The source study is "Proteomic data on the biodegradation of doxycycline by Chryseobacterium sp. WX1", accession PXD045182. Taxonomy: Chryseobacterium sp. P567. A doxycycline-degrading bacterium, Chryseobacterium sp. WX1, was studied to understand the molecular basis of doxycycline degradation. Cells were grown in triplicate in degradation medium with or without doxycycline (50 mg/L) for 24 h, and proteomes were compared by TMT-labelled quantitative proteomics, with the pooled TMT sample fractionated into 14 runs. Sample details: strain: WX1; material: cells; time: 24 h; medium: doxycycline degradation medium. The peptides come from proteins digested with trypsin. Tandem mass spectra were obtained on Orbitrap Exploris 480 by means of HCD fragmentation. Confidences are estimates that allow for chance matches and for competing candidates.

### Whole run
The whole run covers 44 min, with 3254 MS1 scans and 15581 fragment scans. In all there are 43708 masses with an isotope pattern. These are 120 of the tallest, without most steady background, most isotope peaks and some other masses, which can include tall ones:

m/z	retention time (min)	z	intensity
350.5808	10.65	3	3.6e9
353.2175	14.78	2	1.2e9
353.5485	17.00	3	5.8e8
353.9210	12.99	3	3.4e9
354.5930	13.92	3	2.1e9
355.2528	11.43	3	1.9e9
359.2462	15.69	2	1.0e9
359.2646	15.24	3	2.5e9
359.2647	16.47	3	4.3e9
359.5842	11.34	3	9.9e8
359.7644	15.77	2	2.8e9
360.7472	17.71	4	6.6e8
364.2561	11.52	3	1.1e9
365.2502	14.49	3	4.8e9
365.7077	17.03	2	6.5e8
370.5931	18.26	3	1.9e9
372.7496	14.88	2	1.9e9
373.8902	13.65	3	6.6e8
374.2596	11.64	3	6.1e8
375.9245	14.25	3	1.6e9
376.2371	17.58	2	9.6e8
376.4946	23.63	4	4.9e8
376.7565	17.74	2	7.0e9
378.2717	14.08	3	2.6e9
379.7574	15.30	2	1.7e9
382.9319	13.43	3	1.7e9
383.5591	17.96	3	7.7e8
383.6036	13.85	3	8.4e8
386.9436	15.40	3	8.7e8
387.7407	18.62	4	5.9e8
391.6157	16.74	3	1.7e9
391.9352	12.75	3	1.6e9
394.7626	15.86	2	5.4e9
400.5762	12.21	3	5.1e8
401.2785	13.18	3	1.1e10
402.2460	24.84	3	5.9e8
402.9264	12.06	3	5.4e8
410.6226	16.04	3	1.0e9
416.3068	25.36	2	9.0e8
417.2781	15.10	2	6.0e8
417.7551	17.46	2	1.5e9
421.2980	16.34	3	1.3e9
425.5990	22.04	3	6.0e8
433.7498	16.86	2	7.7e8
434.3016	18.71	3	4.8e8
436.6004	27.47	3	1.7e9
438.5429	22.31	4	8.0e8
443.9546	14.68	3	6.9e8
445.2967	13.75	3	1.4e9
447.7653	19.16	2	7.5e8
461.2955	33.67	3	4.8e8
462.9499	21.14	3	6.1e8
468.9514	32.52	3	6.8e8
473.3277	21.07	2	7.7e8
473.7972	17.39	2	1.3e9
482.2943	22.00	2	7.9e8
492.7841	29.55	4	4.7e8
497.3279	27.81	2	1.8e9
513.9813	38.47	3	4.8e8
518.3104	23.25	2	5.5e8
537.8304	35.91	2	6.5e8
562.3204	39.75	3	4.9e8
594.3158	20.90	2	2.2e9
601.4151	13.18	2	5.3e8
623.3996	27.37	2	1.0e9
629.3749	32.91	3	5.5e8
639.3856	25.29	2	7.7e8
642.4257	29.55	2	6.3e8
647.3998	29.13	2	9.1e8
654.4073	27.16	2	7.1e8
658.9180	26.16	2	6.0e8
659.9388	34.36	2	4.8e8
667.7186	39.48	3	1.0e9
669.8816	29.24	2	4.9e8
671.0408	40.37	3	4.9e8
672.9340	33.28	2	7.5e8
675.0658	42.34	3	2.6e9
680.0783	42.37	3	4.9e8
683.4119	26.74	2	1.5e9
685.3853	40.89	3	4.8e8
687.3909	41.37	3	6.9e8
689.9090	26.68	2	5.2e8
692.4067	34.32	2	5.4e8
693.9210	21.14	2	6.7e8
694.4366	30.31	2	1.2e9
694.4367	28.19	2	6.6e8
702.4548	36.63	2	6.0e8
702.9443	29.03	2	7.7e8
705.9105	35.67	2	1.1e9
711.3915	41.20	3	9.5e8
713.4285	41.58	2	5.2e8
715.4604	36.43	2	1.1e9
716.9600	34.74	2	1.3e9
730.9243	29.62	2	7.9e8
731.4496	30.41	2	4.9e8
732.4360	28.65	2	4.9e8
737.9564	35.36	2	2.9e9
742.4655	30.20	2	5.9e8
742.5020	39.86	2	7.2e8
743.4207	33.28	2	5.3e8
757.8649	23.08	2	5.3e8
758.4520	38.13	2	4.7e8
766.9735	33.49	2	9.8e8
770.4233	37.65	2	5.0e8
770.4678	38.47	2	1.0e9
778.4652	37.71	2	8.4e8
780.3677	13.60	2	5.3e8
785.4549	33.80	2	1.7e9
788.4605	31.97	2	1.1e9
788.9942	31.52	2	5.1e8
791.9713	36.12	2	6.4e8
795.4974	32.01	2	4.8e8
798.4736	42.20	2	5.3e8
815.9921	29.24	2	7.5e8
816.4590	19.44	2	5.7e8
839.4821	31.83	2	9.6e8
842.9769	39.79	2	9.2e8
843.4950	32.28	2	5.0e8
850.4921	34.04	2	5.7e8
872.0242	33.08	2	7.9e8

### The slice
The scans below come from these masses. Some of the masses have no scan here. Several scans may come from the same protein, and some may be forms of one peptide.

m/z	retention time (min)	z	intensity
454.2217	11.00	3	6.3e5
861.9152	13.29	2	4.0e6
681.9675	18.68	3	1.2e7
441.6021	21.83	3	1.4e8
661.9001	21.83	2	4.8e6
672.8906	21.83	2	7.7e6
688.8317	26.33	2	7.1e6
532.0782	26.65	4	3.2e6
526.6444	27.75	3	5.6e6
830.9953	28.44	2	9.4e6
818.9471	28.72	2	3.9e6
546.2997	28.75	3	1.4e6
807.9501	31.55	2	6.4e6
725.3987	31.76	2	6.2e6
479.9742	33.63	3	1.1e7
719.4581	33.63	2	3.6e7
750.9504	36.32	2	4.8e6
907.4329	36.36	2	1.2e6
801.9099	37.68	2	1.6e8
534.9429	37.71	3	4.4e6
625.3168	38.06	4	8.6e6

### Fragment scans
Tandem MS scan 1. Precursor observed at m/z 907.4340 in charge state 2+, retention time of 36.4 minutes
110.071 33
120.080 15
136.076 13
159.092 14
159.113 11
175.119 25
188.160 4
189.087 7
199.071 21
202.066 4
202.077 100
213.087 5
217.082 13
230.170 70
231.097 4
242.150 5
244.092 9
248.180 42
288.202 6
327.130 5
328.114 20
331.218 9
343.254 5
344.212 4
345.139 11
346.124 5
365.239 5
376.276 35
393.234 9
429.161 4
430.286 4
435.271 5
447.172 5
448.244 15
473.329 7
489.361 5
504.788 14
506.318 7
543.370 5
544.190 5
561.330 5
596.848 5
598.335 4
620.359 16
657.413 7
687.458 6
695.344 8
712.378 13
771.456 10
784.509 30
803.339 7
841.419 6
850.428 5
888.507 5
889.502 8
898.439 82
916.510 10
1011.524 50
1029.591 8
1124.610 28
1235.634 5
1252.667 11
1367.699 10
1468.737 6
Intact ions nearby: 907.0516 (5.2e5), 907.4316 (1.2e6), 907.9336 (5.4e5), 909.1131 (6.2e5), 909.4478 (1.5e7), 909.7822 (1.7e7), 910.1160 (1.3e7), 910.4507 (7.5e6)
Matched peaks: y1 +R = 175.119, y2 +L = 288.202, y3 +F = 435.271, y4 +Y = 598.335, y5 +N = 712.378, y6 +E = 841.419, y7 +G = 898.439, y8 +I = 1011.524, y9 +L = 1124.610, y10 +Q = 1252.667, y11 +D = 1367.699, y12 +T = 1468.737, b2 +DT = 217.082, b3 +E = 346.124, b4 +T = 447.172, b7 +DQL = 803.339, y5-NH3 = 695.344, y10-NH3 = 1235.634, b2-H2O = 199.071, b3-H2O = 328.114, b4-H2O = 429.161, b5-H2O = 544.190, a2 = 189.087, internal-TE-H2O = 213.087, internal-TE = 231.097, internal-QL = 242.150, internal-DQ = 244.092, internal-TDQ-H2O = 327.130, internal-TDQ = 345.139, F immonium = 120.080, Y immonium = 136.076
Best match: DTETDQLIGENYFLR
Confidence in the match: 99%
Could also be: -

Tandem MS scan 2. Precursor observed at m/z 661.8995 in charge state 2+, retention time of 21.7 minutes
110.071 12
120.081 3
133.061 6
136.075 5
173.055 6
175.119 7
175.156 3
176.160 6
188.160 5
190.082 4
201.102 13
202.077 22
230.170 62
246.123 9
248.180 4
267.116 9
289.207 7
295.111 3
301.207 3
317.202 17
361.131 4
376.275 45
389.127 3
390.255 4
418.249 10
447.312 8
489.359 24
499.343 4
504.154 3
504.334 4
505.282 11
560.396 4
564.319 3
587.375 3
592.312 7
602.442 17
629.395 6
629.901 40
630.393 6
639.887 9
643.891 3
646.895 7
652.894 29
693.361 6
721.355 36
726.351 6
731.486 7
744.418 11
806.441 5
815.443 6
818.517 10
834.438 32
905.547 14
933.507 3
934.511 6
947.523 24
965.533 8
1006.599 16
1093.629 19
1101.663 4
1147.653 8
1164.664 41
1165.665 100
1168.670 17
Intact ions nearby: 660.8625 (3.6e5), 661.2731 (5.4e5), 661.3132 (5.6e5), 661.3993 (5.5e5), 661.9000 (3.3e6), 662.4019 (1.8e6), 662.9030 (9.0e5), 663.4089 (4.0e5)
Matched peaks: y1 +K[+229.1629] = 376.275, y2 +L = 489.359, y3 +I = 602.442, y4 +E = 731.486, y5 +S = 818.517, y6 +S = 905.547, y7 +T = 1006.599, b1 +[+229.1629]-S = 317.202, b2 +T = 418.249, b3 +S = 505.282, b4 +S = 592.312, b5 +E = 721.355, b6 +I = 834.438, b7 +L = 947.523, a1 = 289.207, a2 = 390.255, a4 = 564.319, a5 = 693.361, a6 = 806.441, p-H2O(2+) = 652.894, intact tag = 230.170
Best match: [+229.1629]-STSSEILK[+229.1629]
Confidence in the match: 99%
Could also be: -

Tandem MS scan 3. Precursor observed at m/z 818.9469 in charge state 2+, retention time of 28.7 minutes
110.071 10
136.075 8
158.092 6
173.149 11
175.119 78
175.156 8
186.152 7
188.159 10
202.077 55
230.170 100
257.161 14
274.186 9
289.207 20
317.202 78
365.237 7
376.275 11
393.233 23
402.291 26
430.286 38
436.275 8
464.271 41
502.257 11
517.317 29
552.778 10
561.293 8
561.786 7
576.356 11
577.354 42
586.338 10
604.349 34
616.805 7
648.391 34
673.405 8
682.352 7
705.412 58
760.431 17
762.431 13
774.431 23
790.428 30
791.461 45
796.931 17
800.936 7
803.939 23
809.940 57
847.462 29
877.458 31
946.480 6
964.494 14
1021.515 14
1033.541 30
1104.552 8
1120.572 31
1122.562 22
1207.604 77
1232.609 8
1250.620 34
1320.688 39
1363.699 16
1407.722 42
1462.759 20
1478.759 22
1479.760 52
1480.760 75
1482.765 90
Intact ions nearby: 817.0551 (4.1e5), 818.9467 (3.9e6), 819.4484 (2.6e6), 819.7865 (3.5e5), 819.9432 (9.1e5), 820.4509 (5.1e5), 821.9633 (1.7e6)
Matched peaks: y1 +R = 175.119, y2 +V = 274.186, y7 = 760.431, y8 +S = 847.462, y9 +W = 1033.541, y10 +S = 1120.572, y11 +S = 1207.604, y12 +I = 1320.688, b1 +[+229.1629]-S = 317.202, b2 +I = 430.286, b3 +S = 517.317, b4 +S = 604.349, b5 +W = 790.428, b6 +S = 877.458, b7 +S = 964.494, b8 +G = 1021.515, b9 +T = 1122.562, b10 +Q = 1250.620, b11 +I = 1363.699, b12 +V = 1462.759, y1-NH3 = 158.092, y2-NH3 = 257.161, b4-H2O = 586.338, b7-H2O = 946.480, b9-H2O = 1104.552, b10-H2O = 1232.609, a1 = 289.207, a2 = 402.291, a4 = 576.356, a5 = 762.431, p-H2O(2+) = 809.940, intact tag = 230.170
Best match: [+229.1629]-SISSWSSGTQIVR
Confidence in the match: 99%
Could also be: -

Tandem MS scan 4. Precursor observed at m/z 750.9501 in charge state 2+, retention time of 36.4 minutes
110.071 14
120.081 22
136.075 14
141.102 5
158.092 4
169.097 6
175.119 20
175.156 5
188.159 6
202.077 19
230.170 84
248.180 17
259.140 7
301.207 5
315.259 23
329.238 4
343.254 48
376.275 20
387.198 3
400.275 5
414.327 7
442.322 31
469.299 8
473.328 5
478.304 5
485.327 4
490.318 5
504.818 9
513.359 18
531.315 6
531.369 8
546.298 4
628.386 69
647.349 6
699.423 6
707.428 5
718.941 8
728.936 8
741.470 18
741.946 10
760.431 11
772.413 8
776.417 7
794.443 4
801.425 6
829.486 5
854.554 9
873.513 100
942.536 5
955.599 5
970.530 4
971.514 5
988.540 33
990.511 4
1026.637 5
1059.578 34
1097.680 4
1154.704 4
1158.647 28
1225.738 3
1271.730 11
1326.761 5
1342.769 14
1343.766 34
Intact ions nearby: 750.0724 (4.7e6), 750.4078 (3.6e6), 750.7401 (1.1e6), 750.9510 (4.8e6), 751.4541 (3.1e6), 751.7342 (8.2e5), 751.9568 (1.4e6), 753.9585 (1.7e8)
Matched peaks: y1 +R = 175.119, y6 = 546.298, y7 +T = 647.349, y8 +L = 760.431, y9 +L = 873.513, y10 +N[+0.9840] = 988.540, y11 +A = 1059.578, y12 +V = 1158.647, b1 +[+229.1629]-L = 343.254, b2 +V = 442.322, b3 +A = 513.359, b4 +N[+0.9840] = 628.386, b5 +L = 741.470, b6 +L = 854.554, b7 +T = 955.599, b8 +A = 1026.637, b9 +A = 1097.680, b10 +G = 1154.704, b11 +A = 1225.738, y1-NH3 = 158.092, y2-NH3 = 259.140, y4-NH3 = 387.198, y10-H2O = 970.530, y10-NH3 = 971.514, a1 = 315.259, a2 = 414.327, p-H2O(2+) = 741.946, intact tag = 230.170
Best match: [+229.1629]-LVAN[+0.9840]LLTAAGATR
Confidence in the match: 99%
Could also be: -

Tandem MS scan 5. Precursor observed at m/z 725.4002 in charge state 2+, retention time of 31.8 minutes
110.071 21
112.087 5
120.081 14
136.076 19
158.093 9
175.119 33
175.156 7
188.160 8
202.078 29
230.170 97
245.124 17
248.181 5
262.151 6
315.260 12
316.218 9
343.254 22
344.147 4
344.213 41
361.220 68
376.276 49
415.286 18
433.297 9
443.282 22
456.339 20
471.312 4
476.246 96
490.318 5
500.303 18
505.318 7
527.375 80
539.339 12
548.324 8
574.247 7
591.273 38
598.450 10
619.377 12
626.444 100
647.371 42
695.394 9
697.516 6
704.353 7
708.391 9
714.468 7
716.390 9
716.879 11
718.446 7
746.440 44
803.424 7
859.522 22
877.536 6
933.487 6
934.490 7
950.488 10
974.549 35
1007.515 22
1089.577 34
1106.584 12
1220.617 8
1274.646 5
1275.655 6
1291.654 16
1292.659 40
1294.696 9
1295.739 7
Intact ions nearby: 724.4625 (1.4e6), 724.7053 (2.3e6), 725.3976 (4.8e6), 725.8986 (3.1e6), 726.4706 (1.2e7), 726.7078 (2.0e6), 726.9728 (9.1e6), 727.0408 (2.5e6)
Matched peaks: y1 +R = 175.119, y2 +S = 262.151, y3 +V = 361.220, y4 +D = 476.246, y5 +N[+0.9840] = 591.273, y6 +L = 704.353, y7 +V = 803.424, y8 +F = 950.488, y9 +G = 1007.515, y10 +V = 1106.584, b1 +[+229.1629]-N = 344.213, b2 +V = 443.282, b3 +G = 500.303, b4 +F = 647.371, b5 +V = 746.440, b6 +L = 859.522, b7 +N[+0.9840] = 974.549, b8 +D = 1089.577, y1-NH3 = 158.093, y2-NH3 = 245.124, y5-NH3 = 574.247, a1 = 316.218, a2 = 415.286, a4 = 619.377, a5 = 718.446, p-H2O(2+) = 716.390, p-NH3(2+) = 716.879, internal-LN[+0.9840]D = 344.147, R-NH3 immonium = 112.087, F immonium = 120.081, intact tag = 230.170
Best match: [+229.1629]-NVGFVLN[+0.9840]DVSR
Confidence in the match: 99%
Could also be: -

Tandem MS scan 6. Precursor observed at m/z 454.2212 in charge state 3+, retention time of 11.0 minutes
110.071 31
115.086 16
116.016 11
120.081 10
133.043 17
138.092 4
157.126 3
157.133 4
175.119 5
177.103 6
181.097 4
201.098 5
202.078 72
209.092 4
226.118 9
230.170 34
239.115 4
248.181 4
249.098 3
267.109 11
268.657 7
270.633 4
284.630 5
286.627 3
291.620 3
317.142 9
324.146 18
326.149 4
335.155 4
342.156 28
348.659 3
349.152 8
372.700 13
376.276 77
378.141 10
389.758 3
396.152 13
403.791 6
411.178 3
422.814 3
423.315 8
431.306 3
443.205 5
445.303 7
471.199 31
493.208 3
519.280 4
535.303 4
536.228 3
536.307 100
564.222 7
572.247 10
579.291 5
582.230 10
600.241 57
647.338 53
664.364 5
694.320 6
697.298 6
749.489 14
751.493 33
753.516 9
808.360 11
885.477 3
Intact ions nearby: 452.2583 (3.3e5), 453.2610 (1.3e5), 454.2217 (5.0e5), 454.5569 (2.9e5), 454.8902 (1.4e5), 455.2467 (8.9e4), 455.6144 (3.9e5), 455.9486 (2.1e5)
Matched peaks: y1 +K[+229.1629] = 376.276, y2 +C[+57.0215] = 536.307, y2(2+) = 268.657, y3 +Q = 664.364, b3 +GFH = 342.156, b4 +E = 471.199, b5 +E = 600.241, b6 +P = 697.298, b6(2+) = 349.152, y2-NH3 = 519.280, y3-NH3 = 647.338, y4-NH3(2+) = 372.700, b3-H2O = 324.146, b5-H2O = 582.230, b5-H2O(2+) = 291.620, a2 = 177.103, a4 = 443.205, a5 = 572.247, internal-PQ = 226.118, internal-HE-CO = 239.115, internal-HE-H2O = 249.098, internal-HE = 267.109, internal-HEE-H2O = 378.141, internal-HEE = 396.152, internal-HEEP = 493.208, H immonium = 110.071, F immonium = 120.081, C(cam) immonium = 133.043, intact tag = 230.170
Best match: GFHEEPQC[+57.0215]K[+229.1629]
Confidence in the match: 99%
Could also be: -

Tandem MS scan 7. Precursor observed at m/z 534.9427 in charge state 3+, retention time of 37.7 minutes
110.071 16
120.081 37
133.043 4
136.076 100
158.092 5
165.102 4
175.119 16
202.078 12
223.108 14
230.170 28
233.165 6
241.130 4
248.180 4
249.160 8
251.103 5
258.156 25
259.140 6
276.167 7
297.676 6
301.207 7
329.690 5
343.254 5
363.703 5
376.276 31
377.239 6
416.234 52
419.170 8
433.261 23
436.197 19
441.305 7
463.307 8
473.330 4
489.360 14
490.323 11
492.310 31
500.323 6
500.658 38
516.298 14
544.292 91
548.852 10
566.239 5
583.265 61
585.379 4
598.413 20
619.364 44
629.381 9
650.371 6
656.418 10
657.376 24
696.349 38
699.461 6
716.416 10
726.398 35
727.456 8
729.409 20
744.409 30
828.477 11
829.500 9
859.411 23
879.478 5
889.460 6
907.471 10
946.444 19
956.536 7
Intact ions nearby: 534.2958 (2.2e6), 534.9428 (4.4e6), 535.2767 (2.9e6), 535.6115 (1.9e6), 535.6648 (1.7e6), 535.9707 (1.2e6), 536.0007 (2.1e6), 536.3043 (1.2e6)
Matched peaks: y1 +R = 175.119, y2 +T = 276.167, y3 +C[+57.0215] = 436.197, y4 +F = 583.265, y5 +L = 696.349, y6 +Y = 859.411, y7 +S = 946.444, b1 +[+229.1629]-A = 301.207, b2 +D = 416.234, b3 +Q = 544.292, b4 +L = 657.376, b5 +S = 744.409, b6 +Y = 907.471, y1-NH3 = 158.092, y2-H2O = 258.156, y2-NH3 = 259.140, y3-NH3 = 419.170, y4-NH3 = 566.239, b5-H2O = 726.398, b6-H2O = 889.460, a3 = 516.298, a4 = 629.381, a5 = 716.416, a6 = 879.478, internal-SY-CO = 223.108, internal-SY = 251.103, F immonium = 120.081, C(cam) immonium = 133.043, Y immonium = 136.076, intact tag = 230.170
Best match: [+229.1629]-ADQLSYLFC[+57.0215]TR
Confidence in the match: 99%
Could also be: -

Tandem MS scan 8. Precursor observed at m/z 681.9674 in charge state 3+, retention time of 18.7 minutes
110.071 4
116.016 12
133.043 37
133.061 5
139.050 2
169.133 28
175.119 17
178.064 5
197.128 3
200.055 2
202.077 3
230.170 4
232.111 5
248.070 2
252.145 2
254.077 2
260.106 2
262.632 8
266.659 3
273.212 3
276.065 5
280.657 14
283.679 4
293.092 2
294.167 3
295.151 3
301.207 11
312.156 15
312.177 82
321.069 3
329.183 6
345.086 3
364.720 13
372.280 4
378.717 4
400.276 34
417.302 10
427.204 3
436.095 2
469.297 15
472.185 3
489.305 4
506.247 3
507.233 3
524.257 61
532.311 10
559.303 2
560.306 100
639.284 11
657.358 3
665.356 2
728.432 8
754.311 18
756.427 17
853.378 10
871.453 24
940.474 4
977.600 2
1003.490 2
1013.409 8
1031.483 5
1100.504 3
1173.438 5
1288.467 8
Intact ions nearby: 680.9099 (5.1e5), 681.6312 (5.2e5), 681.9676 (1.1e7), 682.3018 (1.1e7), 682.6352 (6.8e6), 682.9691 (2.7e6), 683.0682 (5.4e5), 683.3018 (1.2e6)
Matched peaks: y1 +R = 175.119, y2 +H = 312.177, y3 +D = 427.204, y4 +P = 524.257, y4(2+) = 262.632, y5 +D = 639.284, y6 +D = 754.311, y7 +V = 853.378, y8 +C[+57.0215] = 1013.409, y9 +C[+57.0215] = 1173.438, y10 +D = 1288.467, b1 +[+229.1629]-A = 301.207, b2 +V = 400.276, b3 +C[+57.0215] = 560.306, b4 +P = 657.358, b5 +V = 756.427, b6 +D = 871.453, b7 +C[+57.0215] = 1031.483, y2-H2O = 294.167, y2-NH3 = 295.151, y4-H2O = 506.247, y4-NH3 = 507.233, a1 = 273.212, a2 = 372.280, a3 = 532.311, a5 = 728.432, a7 = 1003.490, internal-PV-CO = 169.133, internal-PV = 197.128, internal-VC[+57.0215]-CO = 232.111, internal-DC[+57.0215]-CO = 248.070, internal-VC[+57.0215] = 260.106, internal-DC[+57.0215] = 276.065, internal-PVD = 312.156, internal-C[+57.0215]C[+57.0215] = 321.069, internal-DC[+57.0215]C[+57.0215] = 436.095, internal-C[+57.0215]PVD = 472.185, H immonium = 110.071, C(cam) immonium = 133.043, intact tag = 230.170
Best match: [+229.1629]-AVC[+57.0215]PVDC[+57.0215]C[+57.0215]VDDPDHR
Confidence in the match: 99%
Could also be: -

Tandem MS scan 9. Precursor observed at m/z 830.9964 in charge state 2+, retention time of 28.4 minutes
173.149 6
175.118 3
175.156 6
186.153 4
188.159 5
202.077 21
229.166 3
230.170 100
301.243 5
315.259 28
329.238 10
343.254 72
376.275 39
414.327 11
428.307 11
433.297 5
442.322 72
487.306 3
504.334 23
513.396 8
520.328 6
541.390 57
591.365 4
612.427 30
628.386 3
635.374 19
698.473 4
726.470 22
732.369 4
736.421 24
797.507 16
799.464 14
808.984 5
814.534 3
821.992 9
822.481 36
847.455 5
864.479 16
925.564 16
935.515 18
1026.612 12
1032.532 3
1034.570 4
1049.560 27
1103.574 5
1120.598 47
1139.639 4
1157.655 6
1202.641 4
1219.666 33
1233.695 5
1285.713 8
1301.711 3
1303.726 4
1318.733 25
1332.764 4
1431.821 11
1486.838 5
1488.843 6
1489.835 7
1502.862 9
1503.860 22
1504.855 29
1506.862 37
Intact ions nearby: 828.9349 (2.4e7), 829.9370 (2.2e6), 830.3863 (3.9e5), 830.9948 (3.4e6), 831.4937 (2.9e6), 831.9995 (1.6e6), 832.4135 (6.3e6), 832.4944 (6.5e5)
Matched peaks: y1 +K[+229.1629] = 376.275, y2 +Q = 504.334, y3 +M = 635.374, y4 +T = 736.421, y5 +Q = 864.479, y6 +A = 935.515, y7 +N = 1049.560, y8 +A = 1120.598, y9 +V = 1219.666, y10 +V = 1318.733, b1 +[+229.1629]-L = 343.254, b2 +V = 442.322, b3 +V = 541.390, b4 +A = 612.427, b5 +N = 726.470, b6 +A = 797.507, b7 +Q = 925.564, b8 +T = 1026.612, b9 +M = 1157.655, b10 +Q = 1285.713, y2-NH3 = 487.306, y5-NH3 = 847.455, y7-NH3 = 1032.532, y8-NH3 = 1103.574, y9-NH3 = 1202.641, y10-NH3 = 1301.711, b9-H2O = 1139.639, a1 = 315.259, a2 = 414.327, a3 = 513.396, a5 = 698.473, p-H2O(2+) = 821.992, p-NH3(2+) = 822.481, intact tag = 230.170
Best match: [+229.1629]-LVVANAQTMQK[+229.1629]
Confidence in the match: 99%
Could also be: -

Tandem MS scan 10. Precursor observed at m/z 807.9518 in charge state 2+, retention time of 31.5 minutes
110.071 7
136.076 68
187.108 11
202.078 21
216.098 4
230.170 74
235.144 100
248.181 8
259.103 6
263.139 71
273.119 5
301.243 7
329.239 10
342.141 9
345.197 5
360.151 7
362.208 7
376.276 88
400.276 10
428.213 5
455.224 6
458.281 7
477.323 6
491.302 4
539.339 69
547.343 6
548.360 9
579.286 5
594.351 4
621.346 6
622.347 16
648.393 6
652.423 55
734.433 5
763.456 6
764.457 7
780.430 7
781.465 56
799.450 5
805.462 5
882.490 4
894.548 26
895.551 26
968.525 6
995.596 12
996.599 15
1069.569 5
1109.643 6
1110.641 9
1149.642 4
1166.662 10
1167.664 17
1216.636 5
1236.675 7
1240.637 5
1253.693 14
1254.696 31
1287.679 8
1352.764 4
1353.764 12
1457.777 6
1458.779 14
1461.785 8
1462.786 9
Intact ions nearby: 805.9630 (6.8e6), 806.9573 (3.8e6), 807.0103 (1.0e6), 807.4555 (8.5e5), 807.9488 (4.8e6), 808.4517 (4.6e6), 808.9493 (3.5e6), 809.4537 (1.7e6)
Matched peaks: y1 +K[+229.1629] = 376.276, y2 +Y = 539.339, y3 +L = 652.423, y4 +E = 781.465, y5 +L = 894.548, y6 +T = 995.596, y7 +N = 1109.643, y8 +G = 1166.662, y9 +S = 1253.693, y10 +V = 1352.764, b2 +YV = 263.139, b3 +V = 362.208, y4-H2O = 763.456, y8-NH3 = 1149.642, y9-NH3 = 1236.675, a2 = 235.144, internal-VS = 187.108, internal-NT = 216.098, internal-SGN = 259.103, internal-GNT = 273.119, internal-SGNT = 360.151, Y immonium = 136.076, intact tag = 230.170, y5+i = 895.551, y6+i = 996.599
Best match: YVVSGNTLELYK[+229.1629]
Confidence in the match: 99%
Could also be: -

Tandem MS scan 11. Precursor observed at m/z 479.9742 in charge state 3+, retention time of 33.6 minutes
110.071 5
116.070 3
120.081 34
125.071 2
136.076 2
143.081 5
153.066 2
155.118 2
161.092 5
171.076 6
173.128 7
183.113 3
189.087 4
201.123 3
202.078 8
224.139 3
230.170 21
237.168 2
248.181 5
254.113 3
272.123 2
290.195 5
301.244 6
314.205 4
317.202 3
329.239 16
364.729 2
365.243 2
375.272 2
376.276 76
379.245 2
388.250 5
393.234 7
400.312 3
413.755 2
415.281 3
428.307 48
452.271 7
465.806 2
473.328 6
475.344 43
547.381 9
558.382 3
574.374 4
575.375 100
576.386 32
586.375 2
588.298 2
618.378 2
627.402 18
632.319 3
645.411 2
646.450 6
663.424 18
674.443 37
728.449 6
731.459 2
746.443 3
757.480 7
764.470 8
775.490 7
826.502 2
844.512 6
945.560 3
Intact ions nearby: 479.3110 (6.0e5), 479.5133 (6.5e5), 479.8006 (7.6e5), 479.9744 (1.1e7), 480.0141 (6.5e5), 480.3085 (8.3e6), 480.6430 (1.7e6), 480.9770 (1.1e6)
Matched peaks: y1 +K[+229.1629] = 376.276, y2 +V = 475.344, y3 +T = 576.386, y4 +S = 663.424, y5 +T = 764.470, b1 +[+229.1629]-V = 329.239, b2 +V = 428.307, b3 +F = 575.375, b4 +V = 674.443, b5 +T = 775.490, y3-H2O = 558.382, y4-H2O = 645.411, b5-H2O = 757.480, b6-H2O = 844.512, b7-H2O = 945.560, a1 = 301.244, a2 = 400.312, a3 = 547.381, a4 = 646.450, internal-TS-CO = 161.092, internal-TS-H2O = 171.076, internal-VT-CO = 173.128, internal-VT-H2O = 183.113, internal-TS = 189.087, internal-VT = 201.123, F immonium = 120.081, intact tag = 230.170
Best match: [+229.1629]-VVFVTSTVK[+229.1629]
Confidence in the match: 99%
Could also be: -

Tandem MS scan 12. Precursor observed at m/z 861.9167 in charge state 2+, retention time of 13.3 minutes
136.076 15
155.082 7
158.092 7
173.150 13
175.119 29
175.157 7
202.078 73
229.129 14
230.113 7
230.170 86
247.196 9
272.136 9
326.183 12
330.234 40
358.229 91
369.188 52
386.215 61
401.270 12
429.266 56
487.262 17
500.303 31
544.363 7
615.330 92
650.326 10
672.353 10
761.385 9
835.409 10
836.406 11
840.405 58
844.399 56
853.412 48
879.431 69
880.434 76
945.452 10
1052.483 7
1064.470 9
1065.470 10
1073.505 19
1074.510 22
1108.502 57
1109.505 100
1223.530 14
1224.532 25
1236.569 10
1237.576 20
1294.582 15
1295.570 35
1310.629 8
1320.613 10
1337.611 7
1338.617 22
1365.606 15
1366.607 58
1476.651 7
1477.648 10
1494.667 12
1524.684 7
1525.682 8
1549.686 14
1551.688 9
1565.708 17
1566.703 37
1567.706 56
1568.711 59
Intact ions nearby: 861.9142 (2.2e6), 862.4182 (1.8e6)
Matched peaks: y1 +R = 175.119, y4 +PGG = 386.215, y5 +T = 487.262, y6 +Y = 650.326, y8 +TQ = 879.431, y11 +GGD = 1108.502, y12 +D = 1223.530, y14 +AA = 1365.606, b1 +[+229.1629]-Q = 358.229, b2 +A = 429.266, b3 +A = 500.303, b4 +D = 615.330, b5 +G = 672.353, b7 +GD = 844.399, b8 +T = 945.452, b9 +Q = 1073.505, b10 +Y = 1236.569, b11 +T = 1337.611, y1-NH3 = 158.092, y3-NH3 = 272.136, y4-NH3 = 369.188, a1 = 330.234, a2 = 401.270, internal-PG = 155.082, internal-TQ = 230.113, Y immonium = 136.076, intact tag = 230.170, y8+i = 880.434, b9+i = 1074.510
Best match: [+229.1629]-QAADGGDTQYTPGGR
Confidence in the match: 99%
Could also be: -

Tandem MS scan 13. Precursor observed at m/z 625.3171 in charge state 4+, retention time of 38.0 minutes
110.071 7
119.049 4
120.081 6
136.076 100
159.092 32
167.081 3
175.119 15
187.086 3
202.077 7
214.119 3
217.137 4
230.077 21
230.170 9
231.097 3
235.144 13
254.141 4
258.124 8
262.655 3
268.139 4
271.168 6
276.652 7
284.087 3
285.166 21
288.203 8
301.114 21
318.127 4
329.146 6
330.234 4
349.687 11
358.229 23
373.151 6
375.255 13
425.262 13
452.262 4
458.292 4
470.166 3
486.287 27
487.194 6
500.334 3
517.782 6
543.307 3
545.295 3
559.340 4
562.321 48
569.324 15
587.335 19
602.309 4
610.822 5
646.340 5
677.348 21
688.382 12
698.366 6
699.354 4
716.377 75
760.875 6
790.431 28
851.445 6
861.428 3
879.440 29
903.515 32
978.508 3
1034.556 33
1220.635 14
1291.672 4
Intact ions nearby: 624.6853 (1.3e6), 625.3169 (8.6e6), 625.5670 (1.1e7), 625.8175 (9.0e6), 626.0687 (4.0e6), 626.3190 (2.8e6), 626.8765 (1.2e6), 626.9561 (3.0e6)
Matched peaks: y1 +R = 175.119, y2 +I = 288.203, y3 +H = 425.262, y4 +H = 562.321, y5 +D = 677.348, y6 +L = 790.431, y7 +L = 903.515, y7(2+) = 452.262, y8 +M = 1034.556, y8(2+) = 517.782, y9 +W = 1220.635, y9(2+) = 610.822, y10 +A = 1291.672, y10(2+) = 646.340, y12(2+) +ND = 760.875, b1 +[+229.1629]-Q = 358.229, b2 +Q = 486.287, b3 +T = 587.335, b4 +E = 716.377, b5 +Y = 879.440, b6 +V = 978.508, y4-NH3 = 545.295, y9-NH3(2+) = 602.309, b3-H2O = 569.324, b4-H2O = 698.366, b4-NH3 = 699.354, b5-H2O = 861.428, a1 = 330.234, a2 = 458.292, a3 = 559.340, a4 = 688.382, a5 = 851.445, internal-VN = 214.119, internal-ND = 230.077, internal-TE = 231.097, internal-AW = 258.124, internal-NDA = 301.114, internal-WM = 318.127, internal-VND = 329.146, internal-DAW = 373.151, internal-NDAW = 487.194, H immonium = 110.071, Y immonium = 136.076, W immonium = 159.092, intact tag = 230.170
Best match: [+229.1629]-QQTEYVNDAWMLLDHHIR
Confidence in the match: 99%
Could also be: -

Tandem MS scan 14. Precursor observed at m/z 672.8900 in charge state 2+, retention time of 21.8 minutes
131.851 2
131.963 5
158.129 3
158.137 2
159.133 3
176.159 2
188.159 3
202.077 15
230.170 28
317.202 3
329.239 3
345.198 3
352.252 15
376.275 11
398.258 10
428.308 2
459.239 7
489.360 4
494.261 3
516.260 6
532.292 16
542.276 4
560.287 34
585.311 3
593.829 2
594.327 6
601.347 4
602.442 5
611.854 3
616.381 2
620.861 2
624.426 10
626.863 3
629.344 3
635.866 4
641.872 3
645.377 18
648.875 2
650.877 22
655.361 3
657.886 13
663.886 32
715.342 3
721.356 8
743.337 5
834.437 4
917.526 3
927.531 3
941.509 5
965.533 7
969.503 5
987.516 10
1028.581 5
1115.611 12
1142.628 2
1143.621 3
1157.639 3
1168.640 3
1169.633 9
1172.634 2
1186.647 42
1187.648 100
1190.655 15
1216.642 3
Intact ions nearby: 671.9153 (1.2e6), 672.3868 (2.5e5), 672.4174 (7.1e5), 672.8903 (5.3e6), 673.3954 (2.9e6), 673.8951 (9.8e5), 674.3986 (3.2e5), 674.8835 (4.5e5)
Matched peaks: y1 +K[+229.1629] = 376.275, y2 +L = 489.360, y3 +I = 602.442, y6 +SSE[+21.9819] = 927.531, y7 +T = 1028.581, b1 +[+229.1629]-S = 317.202, b5 = 743.337, b7 +IL = 969.503, a5 = 715.342, a7 = 941.509, p-H2O(2+) = 663.886, intact tag = 230.170
Best match: [+229.1629]-STSSEILK[+229.1629] with a sodium ion in place of a proton (+21.982 Da); the site is not settled
Confidence in the match: 40%
Could also be: something unlisted, probability 60%

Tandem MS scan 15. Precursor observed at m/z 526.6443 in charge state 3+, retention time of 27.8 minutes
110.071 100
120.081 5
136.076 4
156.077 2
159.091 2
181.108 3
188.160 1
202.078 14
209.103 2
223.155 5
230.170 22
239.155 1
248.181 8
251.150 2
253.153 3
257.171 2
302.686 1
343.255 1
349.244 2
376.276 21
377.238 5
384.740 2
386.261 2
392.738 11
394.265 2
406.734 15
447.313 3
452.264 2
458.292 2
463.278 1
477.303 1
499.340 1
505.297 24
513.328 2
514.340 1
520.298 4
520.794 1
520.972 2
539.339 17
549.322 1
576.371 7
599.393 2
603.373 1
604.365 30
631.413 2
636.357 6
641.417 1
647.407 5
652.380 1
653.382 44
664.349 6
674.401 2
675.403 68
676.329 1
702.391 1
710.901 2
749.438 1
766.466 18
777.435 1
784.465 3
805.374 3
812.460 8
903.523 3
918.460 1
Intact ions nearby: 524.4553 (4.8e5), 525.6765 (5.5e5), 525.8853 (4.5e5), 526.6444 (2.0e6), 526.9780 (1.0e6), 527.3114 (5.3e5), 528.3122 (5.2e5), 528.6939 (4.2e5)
Matched peaks: y1 +K[+229.1629] = 376.276, y2 +Y = 539.339, y3 +N = 653.382, y4 +I = 766.466, y5 +H = 903.523, y5(2+) = 452.264, b1 +[+229.1629]-F = 377.238, b2 +Q = 505.297, b3 +V = 604.365, b4 +A = 675.403, b5 +H = 812.460, b5(2+) = 406.734, b6(2+) +I = 463.278, b7(2+) +N = 520.298, y3-NH3 = 636.357, y4-NH3 = 749.438, a1 = 349.244, a2 = 477.303, a3 = 576.371, a4 = 647.407, a5 = 784.465, p-NH3(3+) = 520.972, internal-AH-CO = 181.108, internal-AH = 209.103, internal-HI-CO = 223.155, internal-HI = 251.150, H immonium = 110.071, F immonium = 120.081, Y immonium = 136.076, intact tag = 230.170
Best match: [+229.1629]-FQVAHINYK[+229.1629]
Confidence in the match: 99%
Could also be: -

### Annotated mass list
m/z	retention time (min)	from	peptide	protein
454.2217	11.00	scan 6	GFHEEPQC[+57.0215]K[+229.1629]	4Fe-4S dicluster domain-containing protein (A0A411DSR4)
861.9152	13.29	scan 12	[+229.1629]-QAADGGDTQYTPGGR	DUF5074 domain-containing protein (A0A411DNU2)
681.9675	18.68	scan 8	[+229.1629]-AVC[+57.0215]PVDC[+57.0215]C[+57.0215]VDDPDHR	4Fe-4S dicluster domain-containing protein (A0A411DSR4)
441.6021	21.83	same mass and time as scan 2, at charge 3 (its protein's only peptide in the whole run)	[+229.1629]-STSSEILK[+229.1629]	rpsM (rests on one peptide)
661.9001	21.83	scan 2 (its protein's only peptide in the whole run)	[+229.1629]-STSSEILK[+229.1629]	rpsM (rests on one peptide)
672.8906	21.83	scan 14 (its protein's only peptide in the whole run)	[+229.1629]-STSSEILK[+229.1629] plus a sodium ion in place of a proton (+21.982 Da), site not determined (only a guess)	rpsM, if the peptide is right (rests on one peptide)
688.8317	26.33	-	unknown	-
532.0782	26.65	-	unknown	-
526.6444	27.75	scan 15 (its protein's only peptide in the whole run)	[+229.1629]-FQVAHINYK[+229.1629]	tilS (rests on one peptide)
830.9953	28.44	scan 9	[+229.1629]-LVVANAQTMQK[+229.1629]	DUF5074 domain-containing protein (A0A411DNU2)
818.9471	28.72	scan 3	[+229.1629]-SISSWSSGTQIVR	DUF5074 domain-containing protein (A0A411DNU2)
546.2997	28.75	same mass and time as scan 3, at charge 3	[+229.1629]-SISSWSSGTQIVR	DUF5074 domain-containing protein (A0A411DNU2)
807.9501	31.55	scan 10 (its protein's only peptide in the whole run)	YVVSGNTLELYK[+229.1629]	META domain-containing protein (A0A411DMH5) (rests on one peptide)
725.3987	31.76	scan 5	[+229.1629]-NVGFVLN[+0.9840]DVSR	non-specific protein-tyrosine kinase (A0AAD1DWC8)
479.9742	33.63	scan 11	[+229.1629]-VVFVTSTVK[+229.1629]	a variant or close relative of non-specific protein-tyrosine kinase (A0AAD1DWC8)
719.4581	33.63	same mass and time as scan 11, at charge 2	[+229.1629]-VVFVTSTVK[+229.1629]	a variant or close relative of non-specific protein-tyrosine kinase (A0AAD1DWC8)
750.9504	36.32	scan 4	[+229.1629]-LVAN[+0.9840]LLTAAGATR	ribose-phosphate diphosphokinase (A0A1Z3W6P0)
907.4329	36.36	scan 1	DTETDQLIGENYFLR	RagB/SusD family nutrient uptake outer membrane protein (A0A411DLF7)
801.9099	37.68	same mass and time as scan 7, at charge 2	[+229.1629]-ADQLSYLFC[+57.0215]TR	ribose-phosphate diphosphokinase (A0A1Z3W6P0)
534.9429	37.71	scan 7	[+229.1629]-ADQLSYLFC[+57.0215]TR	ribose-phosphate diphosphokinase (A0A1Z3W6P0)
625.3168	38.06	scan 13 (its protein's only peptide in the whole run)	[+229.1629]-QQTEYVNDAWMLLDHHIR	Acyl-CoA thioesterase (A0A411DK18) (rests on one peptide)

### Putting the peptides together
- Scans 3, 9 and 12: 3 peptides of DUF5074 domain-containing protein (EU348_12560, A0A411DNU2, Chryseobacterium indologenes). These scans cover residues 296-321 and 477-489 of its 752 residues.
- Scans 4 and 7: 2 peptides of ribose-phosphate diphosphokinase (EG352_15785, A0A1Z3W6P0, Chryseobacterium indologenes). These scans cover residues 2-12 and 112-124 of its 312 residues.
- Scans 5 and 11: 2 peptides of non-specific protein-tyrosine kinase (EG352_10420, A0AAD1DWC8, Chryseobacterium indologenes) or of its close relatives.
- Scans 6 and 8: 2 peptides of 4Fe-4S dicluster domain-containing protein (EU348_20410, A0A411DSR4, Chryseobacterium indologenes). These scans cover residues 77-100 of its 116 residues.